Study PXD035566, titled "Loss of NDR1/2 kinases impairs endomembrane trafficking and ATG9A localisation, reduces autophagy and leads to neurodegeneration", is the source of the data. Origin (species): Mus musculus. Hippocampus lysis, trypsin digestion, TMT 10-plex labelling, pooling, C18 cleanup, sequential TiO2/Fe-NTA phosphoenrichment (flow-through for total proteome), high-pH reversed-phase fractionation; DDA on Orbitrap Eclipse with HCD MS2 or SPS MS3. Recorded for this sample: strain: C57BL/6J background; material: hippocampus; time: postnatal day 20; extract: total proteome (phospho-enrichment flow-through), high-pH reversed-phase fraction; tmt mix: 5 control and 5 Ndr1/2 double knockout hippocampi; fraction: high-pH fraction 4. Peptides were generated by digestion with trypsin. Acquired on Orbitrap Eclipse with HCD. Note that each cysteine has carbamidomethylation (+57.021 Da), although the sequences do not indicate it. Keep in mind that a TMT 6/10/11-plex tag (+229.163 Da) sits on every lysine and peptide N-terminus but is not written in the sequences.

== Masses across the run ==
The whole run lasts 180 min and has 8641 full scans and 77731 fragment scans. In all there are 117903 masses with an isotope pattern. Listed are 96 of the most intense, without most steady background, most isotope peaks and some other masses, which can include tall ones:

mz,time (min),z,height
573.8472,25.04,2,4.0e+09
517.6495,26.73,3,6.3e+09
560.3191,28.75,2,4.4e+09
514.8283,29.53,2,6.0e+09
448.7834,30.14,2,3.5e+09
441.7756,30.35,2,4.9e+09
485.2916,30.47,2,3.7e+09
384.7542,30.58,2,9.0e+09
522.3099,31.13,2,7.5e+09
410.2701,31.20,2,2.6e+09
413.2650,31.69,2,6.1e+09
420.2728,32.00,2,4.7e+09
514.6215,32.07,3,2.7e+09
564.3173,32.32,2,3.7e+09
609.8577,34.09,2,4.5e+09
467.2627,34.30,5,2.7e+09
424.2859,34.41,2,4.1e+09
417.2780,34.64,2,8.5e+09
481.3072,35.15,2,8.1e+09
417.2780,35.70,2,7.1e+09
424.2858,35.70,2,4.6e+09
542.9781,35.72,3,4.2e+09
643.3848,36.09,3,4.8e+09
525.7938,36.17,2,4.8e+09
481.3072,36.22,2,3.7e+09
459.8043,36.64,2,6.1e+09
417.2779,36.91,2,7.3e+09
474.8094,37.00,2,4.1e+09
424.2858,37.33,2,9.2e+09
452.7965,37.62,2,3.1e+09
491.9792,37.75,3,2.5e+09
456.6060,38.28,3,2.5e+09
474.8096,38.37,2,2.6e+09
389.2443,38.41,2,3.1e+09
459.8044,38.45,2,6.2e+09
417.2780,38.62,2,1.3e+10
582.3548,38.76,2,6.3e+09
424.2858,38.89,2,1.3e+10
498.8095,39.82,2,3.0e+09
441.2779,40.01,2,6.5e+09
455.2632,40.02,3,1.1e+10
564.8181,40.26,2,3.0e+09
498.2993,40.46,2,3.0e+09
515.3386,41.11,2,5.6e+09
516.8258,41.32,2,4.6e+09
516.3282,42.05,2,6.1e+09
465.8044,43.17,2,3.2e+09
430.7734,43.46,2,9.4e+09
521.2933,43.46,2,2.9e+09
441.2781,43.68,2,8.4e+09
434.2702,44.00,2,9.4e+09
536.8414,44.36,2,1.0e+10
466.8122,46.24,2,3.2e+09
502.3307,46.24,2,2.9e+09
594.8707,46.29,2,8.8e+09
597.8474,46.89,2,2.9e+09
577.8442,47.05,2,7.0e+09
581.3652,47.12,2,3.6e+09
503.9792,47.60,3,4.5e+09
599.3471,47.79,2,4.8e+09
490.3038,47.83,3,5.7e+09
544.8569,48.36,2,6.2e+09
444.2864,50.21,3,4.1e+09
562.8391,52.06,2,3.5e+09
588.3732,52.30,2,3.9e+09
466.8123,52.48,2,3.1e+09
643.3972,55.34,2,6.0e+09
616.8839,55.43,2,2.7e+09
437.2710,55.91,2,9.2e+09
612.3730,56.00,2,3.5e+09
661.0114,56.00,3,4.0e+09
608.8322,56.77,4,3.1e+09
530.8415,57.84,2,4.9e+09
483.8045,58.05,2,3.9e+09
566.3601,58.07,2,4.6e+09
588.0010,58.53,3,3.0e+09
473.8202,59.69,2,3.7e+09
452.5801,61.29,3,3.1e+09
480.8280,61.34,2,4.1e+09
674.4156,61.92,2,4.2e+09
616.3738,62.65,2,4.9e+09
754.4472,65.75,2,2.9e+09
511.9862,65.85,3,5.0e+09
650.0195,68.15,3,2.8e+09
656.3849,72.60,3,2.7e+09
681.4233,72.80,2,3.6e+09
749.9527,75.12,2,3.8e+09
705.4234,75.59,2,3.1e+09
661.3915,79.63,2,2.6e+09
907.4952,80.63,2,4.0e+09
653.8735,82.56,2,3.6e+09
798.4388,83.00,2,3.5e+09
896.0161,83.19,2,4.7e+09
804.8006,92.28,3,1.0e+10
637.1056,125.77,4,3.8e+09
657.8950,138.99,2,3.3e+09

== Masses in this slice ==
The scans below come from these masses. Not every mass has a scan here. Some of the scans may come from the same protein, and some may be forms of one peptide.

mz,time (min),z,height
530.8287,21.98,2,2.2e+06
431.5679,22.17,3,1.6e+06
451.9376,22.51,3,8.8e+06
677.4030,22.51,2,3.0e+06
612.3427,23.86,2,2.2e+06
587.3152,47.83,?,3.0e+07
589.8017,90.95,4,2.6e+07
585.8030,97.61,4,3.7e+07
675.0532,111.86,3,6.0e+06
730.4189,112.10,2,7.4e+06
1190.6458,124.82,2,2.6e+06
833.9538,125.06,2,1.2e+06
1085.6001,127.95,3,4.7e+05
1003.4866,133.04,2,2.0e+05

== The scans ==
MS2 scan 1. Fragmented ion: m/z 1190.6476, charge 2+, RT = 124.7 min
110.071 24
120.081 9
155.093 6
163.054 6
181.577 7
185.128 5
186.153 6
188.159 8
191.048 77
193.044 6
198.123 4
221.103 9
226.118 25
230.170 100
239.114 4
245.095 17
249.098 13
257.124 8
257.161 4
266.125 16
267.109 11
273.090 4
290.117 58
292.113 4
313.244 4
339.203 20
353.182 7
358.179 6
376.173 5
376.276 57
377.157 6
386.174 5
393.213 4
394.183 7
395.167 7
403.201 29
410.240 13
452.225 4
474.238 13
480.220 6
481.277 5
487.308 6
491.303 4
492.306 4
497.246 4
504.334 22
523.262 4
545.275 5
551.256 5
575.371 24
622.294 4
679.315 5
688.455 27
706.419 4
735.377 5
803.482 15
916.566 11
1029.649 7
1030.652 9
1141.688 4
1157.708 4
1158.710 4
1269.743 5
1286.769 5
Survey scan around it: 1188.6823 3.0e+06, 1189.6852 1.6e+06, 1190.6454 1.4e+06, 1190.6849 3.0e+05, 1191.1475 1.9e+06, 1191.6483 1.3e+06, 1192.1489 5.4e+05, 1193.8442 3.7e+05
Interpretation: not identified

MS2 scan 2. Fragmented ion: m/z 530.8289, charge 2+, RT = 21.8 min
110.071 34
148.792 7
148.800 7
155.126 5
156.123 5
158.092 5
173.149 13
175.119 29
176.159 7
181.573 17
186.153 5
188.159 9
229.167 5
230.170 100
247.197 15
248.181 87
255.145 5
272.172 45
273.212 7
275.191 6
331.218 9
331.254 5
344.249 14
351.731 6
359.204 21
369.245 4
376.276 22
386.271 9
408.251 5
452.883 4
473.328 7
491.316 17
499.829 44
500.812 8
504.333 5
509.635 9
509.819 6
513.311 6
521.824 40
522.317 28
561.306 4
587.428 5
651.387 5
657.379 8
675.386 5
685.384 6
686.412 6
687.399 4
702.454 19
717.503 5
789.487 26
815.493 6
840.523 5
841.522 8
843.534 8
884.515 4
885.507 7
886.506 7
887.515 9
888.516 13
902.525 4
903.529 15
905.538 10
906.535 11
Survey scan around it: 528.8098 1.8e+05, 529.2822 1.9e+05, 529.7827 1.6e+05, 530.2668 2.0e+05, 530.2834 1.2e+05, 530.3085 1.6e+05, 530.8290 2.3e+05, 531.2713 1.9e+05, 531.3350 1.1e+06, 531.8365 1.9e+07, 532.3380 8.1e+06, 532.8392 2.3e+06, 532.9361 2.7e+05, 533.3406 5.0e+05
Interpretation: no reliable match

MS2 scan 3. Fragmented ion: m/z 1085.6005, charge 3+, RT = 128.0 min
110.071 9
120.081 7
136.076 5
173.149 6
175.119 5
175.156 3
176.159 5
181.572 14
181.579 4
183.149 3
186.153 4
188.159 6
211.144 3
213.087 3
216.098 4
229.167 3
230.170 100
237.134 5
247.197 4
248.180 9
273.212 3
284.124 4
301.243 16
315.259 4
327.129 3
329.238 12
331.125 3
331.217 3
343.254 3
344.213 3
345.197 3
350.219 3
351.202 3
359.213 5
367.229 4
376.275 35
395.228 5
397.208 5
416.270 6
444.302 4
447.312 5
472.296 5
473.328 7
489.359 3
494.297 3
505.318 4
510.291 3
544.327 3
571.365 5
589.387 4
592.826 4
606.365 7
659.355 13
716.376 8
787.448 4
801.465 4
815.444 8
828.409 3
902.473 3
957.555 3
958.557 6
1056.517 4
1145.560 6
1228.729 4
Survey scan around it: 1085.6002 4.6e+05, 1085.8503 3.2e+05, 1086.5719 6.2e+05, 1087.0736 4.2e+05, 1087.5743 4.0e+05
Interpretation: VSQDGVSQDVSETVPRLPGELLITEK
Estimated probability: 90%
Not ruled out: none found
Annotated peaks: y1 at 376.275, y2 at 505.318, y3 at 606.365, y9 at 1228.729, b1 at 329.238, b2 at 416.270, b3 at 544.327, b4 at 659.355, b5 at 716.376, b6 at 815.444, b7 at 902.473, b9 at 1145.560, a1 at 301.243, a6 at 787.448, PGE internal at 284.124, SQD internal at 331.125, LPGE internal at 397.208, PGELL internal at 510.291, tag ion at 230.170

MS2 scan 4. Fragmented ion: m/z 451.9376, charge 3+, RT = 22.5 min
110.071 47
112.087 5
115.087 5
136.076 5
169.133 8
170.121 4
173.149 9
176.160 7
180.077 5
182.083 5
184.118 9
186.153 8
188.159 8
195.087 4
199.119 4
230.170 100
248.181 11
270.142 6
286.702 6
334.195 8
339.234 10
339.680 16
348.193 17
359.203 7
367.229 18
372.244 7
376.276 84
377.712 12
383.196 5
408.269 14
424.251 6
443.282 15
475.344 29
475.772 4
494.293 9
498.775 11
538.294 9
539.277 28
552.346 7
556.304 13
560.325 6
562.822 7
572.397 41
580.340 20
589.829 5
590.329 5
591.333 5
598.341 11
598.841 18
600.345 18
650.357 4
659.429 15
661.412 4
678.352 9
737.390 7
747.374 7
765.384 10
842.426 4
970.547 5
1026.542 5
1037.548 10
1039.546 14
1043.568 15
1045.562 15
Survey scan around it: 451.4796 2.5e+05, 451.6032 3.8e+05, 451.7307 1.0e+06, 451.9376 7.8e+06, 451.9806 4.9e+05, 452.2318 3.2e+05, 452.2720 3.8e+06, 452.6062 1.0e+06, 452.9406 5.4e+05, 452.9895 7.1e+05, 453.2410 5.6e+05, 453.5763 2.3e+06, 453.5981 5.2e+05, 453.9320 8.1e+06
Interpretation: HGDRSPVK
Estimated probability: 99%
Not ruled out: none found
Annotated peaks: y1 at 376.276, y2 at 475.344, y3 at 572.397, y3²⁺ at 286.702, y4 at 659.429, y5²⁺ at 408.269, y7²⁺ at 494.293, b1 at 367.229, b1²⁺ at 184.118, b2 at 424.251, b3 at 539.277, b3²⁺ at 270.142, b4²⁺ at 348.193, y7-NH3 at 970.547, b4-NH3 at 678.352, b4-NH3²⁺ at 339.680, b5-NH3 at 765.384, b5-NH3²⁺ at 383.196, a1 at 339.234, imm. H at 110.071, imm. R-NH3 at 112.087, tag ion at 230.170

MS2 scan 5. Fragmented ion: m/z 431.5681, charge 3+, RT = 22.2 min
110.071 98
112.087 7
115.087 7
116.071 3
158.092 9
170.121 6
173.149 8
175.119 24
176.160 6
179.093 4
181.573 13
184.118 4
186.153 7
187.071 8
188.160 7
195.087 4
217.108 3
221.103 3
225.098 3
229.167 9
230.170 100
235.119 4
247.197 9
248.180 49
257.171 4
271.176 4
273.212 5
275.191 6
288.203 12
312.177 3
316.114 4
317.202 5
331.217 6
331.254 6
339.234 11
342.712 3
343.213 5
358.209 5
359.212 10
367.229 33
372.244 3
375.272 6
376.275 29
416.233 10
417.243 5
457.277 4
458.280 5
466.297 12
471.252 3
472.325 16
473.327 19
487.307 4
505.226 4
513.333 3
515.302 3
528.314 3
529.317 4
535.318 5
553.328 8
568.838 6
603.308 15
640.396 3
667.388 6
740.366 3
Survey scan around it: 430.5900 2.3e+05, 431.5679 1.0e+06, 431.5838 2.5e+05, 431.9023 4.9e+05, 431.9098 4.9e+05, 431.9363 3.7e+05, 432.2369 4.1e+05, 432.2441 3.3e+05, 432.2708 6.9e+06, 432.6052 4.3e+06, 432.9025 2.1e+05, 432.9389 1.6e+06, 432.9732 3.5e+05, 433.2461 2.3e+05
Interpretation: HVSHGEELR
Estimated probability: 99%
Not ruled out: none found
Annotated peaks: y1 at 175.119, y2 at 288.203, y3 at 417.243, y5 at 603.308, y6 at 740.366, b1 at 367.229, b1²⁺ at 184.118, b2 at 466.297, b3 at 553.328, y1-NH3 at 158.092, y2-NH3 at 271.176, b3-H2O at 535.318, a1 at 339.234, GEE internal at 316.114, imm. H at 110.071, imm. R-NH3 at 112.087, tag ion at 230.170

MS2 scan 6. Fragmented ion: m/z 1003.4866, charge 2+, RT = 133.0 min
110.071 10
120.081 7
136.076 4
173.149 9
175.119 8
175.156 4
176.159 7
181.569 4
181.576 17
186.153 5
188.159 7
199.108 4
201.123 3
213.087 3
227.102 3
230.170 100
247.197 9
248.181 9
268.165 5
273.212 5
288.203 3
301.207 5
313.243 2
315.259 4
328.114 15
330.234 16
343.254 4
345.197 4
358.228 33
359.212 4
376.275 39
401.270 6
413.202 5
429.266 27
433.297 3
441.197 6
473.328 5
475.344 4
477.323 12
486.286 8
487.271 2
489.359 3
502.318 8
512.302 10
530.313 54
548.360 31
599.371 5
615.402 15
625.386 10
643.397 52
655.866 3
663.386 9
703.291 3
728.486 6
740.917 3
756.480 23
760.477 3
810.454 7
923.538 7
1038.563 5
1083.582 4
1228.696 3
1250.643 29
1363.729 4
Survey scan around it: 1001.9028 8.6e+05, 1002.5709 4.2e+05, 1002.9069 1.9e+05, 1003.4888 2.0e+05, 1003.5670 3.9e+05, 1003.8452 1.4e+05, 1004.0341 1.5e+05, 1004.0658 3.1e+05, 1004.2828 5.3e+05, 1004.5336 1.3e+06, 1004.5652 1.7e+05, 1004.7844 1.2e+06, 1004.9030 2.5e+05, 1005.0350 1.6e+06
Interpretation: unidentified
Several fragments fit a peptide of similar m/z: QATLIPDDLFDATK [z=2] - y1 at 376.275, b2 at 429.266, y2 at 477.323, b3 at 530.313, y3 at 548.360, b4 at 643.397, y4 at 663.386, b5 at 756.480, y5 at 810.454, y6 at 923.538, y7 at 1038.563, b8 at 1083.582, y9 at 1250.643, y10 at 1363.729

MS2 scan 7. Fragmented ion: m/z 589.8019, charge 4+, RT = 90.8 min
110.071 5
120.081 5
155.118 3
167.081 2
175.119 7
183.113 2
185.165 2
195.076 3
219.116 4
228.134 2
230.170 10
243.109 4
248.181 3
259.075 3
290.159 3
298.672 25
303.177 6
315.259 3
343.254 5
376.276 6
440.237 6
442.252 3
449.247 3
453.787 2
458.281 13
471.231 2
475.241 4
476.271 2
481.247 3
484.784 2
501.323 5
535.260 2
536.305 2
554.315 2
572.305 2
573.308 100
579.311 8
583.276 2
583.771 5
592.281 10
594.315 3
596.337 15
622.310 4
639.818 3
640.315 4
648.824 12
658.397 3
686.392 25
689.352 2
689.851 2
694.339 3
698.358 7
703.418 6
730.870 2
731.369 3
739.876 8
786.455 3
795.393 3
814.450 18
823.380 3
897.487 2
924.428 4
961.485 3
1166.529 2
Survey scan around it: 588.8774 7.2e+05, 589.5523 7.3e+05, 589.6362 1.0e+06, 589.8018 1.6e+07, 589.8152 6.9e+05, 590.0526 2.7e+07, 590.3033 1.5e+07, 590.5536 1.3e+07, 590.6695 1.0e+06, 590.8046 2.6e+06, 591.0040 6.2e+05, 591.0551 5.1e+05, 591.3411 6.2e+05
Interpretation: IDDLQM[Oxidation]VLNQTEDHRQR
Estimated probability: 99%
Not ruled out: none found
Annotated peaks: y1 at 175.119, y2 at 303.177, y4 at 596.337, y4²⁺ at 298.672, y7²⁺ at 471.231, y8²⁺ at 535.260, y9²⁺ at 592.281, y10²⁺ at 648.824, y11²⁺ at 698.358, b1 at 343.254, b2 at 458.281, b3 at 573.308, b4 at 686.392, b5 at 814.450, b6 at 961.485, y3-NH3 at 442.252, y4-NH3 at 579.311, y4-NH3²⁺ at 290.159, y5-NH3 at 694.339, y6-NH3 at 823.380, y7-NH3 at 924.428, y9-NH3 at 1166.529, y9-H2O²⁺ at 583.276, y9-NH3²⁺ at 583.771, y10-H2O²⁺ at 639.818, y10-NH3²⁺ at 640.315, y11-H2O²⁺ at 689.352, y11-NH3²⁺ at 689.851, b6-CH4SO at 897.487, a1 at 315.259, a4 at 658.397, a5 at 786.455, LN internal at 228.134, NQ internal at 243.109, imm. H at 110.071, tag ion at 230.170

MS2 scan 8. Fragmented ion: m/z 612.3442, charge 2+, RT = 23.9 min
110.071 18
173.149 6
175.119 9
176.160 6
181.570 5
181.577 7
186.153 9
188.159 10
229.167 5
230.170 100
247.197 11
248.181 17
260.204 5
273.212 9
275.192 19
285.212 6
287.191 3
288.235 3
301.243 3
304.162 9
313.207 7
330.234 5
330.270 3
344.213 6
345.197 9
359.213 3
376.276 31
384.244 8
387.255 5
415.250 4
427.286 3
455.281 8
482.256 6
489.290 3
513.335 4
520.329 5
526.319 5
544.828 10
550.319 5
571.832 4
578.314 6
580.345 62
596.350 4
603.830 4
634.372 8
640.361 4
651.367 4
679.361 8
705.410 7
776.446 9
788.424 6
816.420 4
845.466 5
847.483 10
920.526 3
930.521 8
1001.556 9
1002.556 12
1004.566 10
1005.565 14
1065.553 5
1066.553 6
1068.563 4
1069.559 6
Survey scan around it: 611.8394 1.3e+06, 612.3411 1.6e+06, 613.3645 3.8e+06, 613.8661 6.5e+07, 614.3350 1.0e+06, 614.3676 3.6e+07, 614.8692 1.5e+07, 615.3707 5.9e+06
Interpretation: M[Oxidation]AAANGSK
Estimated probability: 90%
Not ruled out: none found
Annotated peaks: y1 at 376.276, y3 at 520.329, y4 at 634.372, y5 at 705.410, y6 at 776.446, y7 at 847.483, b2-CH4SO at 384.244, b3-CH4SO at 455.281, b4-CH4SO at 526.319, b5-CH4SO at 640.361, precursor-CH4SO²⁺ at 580.345, precursor-NH3²⁺ at 603.830, tag ion at 230.170

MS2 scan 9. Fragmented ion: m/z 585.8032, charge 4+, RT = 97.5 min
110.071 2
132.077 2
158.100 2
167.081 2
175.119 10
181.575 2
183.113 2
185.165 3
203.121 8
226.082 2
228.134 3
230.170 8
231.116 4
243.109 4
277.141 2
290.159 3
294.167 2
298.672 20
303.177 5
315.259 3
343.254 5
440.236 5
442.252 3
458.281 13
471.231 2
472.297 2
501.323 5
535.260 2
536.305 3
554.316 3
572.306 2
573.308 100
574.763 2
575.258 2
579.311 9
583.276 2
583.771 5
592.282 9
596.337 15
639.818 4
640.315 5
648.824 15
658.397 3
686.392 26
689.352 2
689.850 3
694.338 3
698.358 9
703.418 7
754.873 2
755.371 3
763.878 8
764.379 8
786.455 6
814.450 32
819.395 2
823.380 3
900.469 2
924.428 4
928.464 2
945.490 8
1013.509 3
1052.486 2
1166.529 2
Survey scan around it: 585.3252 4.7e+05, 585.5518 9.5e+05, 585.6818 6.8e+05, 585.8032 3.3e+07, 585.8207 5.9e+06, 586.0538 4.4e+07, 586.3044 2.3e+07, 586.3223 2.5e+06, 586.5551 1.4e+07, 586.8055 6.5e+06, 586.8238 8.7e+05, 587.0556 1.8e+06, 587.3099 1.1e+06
Relative to scan 7, the neutral mass is about 15.99 Da lighter. The peaks in common include scan 7's y2, y4, y4²⁺, y7²⁺, y8²⁺, y9²⁺, y10²⁺ and y11²⁺. Moved by the same mass: that scan's b6 to 945.490.
Interpretation: IDDLQMVLNQTEDHRQR
Estimated probability: 99%
Not ruled out: none found
Annotated peaks: y1 at 175.119, y2 at 303.177, y4 at 596.337, y4²⁺ at 298.672, y7²⁺ at 471.231, y8²⁺ at 535.260, y9²⁺ at 592.282, y10²⁺ at 648.824, y11²⁺ at 698.358, y12²⁺ at 763.878, b1 at 343.254, b2 at 458.281, b3 at 573.308, b4 at 686.392, b5 at 814.450, b6 at 945.490, y3-NH3 at 442.252, y4-NH3 at 579.311, y4-NH3²⁺ at 290.159, y5-NH3 at 694.338, y6-NH3 at 823.380, y7-NH3 at 924.428, y8-NH3 at 1052.486, y9-NH3 at 1166.529, y9-H2O²⁺ at 583.276, y9-NH3²⁺ at 583.771, y10-H2O²⁺ at 639.818, y10-NH3²⁺ at 640.315, y11-H2O²⁺ at 689.352, y11-NH3²⁺ at 689.850, y12-H2O²⁺ at 754.873, y12-NH3²⁺ at 755.371, y13-NH3²⁺ at 819.395, b6-NH3 at 928.464, a1 at 315.259, a4 at 658.397, a5 at 786.455, MV-CO internal at 203.121, LN internal at 228.134, MV internal at 231.116, NQ internal at 243.109, HR internal at 294.167, imm. H at 110.071, tag ion at 230.170, y12²⁺ isotope at 764.379

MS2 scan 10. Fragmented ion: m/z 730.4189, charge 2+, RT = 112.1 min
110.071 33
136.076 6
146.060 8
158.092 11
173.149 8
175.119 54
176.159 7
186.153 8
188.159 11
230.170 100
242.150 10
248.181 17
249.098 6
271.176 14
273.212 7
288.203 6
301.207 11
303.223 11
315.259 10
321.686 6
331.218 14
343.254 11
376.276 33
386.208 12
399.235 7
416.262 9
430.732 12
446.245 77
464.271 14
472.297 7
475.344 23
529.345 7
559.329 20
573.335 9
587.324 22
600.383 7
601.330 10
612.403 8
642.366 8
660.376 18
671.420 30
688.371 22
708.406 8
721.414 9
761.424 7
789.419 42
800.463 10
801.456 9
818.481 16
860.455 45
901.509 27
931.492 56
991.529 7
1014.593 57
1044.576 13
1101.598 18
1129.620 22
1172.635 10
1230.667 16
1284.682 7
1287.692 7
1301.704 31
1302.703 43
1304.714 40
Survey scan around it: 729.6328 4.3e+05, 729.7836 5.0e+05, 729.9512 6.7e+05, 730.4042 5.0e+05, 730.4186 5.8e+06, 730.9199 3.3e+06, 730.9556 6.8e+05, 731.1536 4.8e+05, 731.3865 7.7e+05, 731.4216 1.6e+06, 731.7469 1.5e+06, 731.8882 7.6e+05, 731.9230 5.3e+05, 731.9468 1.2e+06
Interpretation: TDITEAALGALR
Estimated probability: 99%
Not ruled out: none found
Annotated peaks: y1 at 175.119, y2 at 288.203, y4 at 416.262, y5 at 529.345, y6 at 600.383, y7 at 671.420, y8 at 800.463, y9 at 901.509, y10 at 1014.593, y11 at 1129.620, b1 at 331.218, b2 at 446.245, b3 at 559.329, b4 at 660.376, b5 at 789.419, b6 at 860.455, b7 at 931.492, b8 at 1044.576, b9 at 1101.598, b10 at 1172.635, y1-NH3 at 158.092, y2-NH3 at 271.176, y4-NH3 at 399.235, b4-H2O at 642.366, a1 at 303.223, a5 at 761.424, precursor-H2O²⁺ at 721.414, ALG internal at 242.150, tag ion at 230.170

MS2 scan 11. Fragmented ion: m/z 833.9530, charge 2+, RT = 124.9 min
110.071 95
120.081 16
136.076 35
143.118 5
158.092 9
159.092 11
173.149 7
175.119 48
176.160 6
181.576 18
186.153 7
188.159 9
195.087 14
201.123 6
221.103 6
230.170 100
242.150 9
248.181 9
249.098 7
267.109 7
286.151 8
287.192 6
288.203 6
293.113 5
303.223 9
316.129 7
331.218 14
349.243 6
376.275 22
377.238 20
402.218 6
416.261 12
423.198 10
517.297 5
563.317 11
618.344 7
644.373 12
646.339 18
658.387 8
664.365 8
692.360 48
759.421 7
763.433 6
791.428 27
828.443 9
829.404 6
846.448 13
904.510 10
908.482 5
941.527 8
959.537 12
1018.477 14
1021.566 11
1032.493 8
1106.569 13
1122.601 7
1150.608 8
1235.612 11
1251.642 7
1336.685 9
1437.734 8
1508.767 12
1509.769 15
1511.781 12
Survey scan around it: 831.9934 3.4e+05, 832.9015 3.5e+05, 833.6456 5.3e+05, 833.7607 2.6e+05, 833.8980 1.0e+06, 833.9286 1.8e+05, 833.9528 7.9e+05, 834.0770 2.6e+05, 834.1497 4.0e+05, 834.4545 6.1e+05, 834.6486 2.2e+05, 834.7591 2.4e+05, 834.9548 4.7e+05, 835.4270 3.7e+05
Interpretation: TWELSLYELQR
Estimated probability: 99%
Not ruled out: none found
Annotated peaks: y1 at 175.119, y3 at 416.261, y7 at 908.482, y8 at 1021.566, y9 at 1150.608, y10 at 1336.685, b1 at 331.218, b2 at 517.297, b3 at 646.339, b4 at 759.421, b5 at 846.448, b6 at 959.537, b7 at 1122.601, b8 at 1251.642, y1-NH3 at 158.092, y2-NH3 at 286.151, b5-H2O at 828.443, b6-H2O at 941.527, a1 at 303.223, a3 at 618.344, imm. Y at 136.076, imm. W at 159.092, tag ion at 230.170

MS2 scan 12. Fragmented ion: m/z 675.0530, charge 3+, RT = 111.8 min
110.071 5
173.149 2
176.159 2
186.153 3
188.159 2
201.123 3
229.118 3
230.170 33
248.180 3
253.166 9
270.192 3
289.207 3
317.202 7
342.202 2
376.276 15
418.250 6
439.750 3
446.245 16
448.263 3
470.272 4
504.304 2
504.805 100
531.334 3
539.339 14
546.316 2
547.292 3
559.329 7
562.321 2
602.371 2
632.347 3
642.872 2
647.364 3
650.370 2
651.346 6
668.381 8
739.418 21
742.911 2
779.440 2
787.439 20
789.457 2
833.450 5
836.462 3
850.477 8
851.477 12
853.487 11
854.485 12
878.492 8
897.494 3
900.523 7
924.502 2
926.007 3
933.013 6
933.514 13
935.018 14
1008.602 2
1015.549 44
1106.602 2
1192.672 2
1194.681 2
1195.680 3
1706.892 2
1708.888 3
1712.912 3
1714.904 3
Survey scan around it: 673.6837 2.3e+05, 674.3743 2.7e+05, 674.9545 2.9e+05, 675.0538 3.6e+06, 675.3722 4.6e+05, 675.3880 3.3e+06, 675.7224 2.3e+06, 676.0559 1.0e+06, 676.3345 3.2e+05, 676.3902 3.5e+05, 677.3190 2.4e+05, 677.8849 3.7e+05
Interpretation: SELDLLDIRAEYK
Estimated probability: 99%
Not ruled out: none found
Annotated peaks: y1 at 376.276, y2 at 539.339, y3 at 668.381, y4 at 739.418, y5²⁺ at 448.263, y6 at 1008.602, y6²⁺ at 504.805, y7²⁺ at 562.321, y11²⁺ at 789.457, b1 at 317.202, b2 at 446.245, b3 at 559.329, b5 at 787.439, b6 at 900.523, b7 at 1015.549, b9²⁺ at 642.872, b11²⁺ at 742.911, y3-H2O at 650.370, y5-NH3 at 878.492, y5-NH3²⁺ at 439.750, y7-NH3 at 1106.602, a1 at 289.207, a2 at 418.250, a3 at 531.334, LD-CO internal at 201.123, LD internal at 229.118, IR internal at 270.192, LDL internal at 342.202, IRAE internal at 470.272, tag ion at 230.170

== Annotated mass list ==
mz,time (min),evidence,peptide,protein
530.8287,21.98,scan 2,unlabelled,-
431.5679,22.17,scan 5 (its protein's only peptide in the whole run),HVSHGEELR,Podxl2 (rests on one peptide)
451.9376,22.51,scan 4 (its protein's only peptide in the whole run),HGDRSPVK,Acp2 (rests on one peptide)
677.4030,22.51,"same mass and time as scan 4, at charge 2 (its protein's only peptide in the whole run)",HGDRSPVK,Acp2 (rests on one peptide)
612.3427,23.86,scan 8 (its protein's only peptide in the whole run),M[Oxidation]AAANGSK,Pcbp4 (rests on one peptide)
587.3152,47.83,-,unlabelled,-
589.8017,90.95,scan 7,IDDLQM[Oxidation]VLNQTEDHRQR,Atp6v0a1
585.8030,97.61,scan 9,IDDLQMVLNQTEDHRQR,Atp6v0a1
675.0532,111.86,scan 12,SELDLLDIRAEYK,Anxa11
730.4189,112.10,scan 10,TDITEAALGALR,Fdxr
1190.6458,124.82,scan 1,unlabelled,-
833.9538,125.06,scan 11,TWELSLYELQR,Rnf2
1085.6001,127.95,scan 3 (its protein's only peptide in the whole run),VSQDGVSQDVSETVPRLPGELLITEK,Mtm1 (rests on one peptide)
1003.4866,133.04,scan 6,unlabelled,-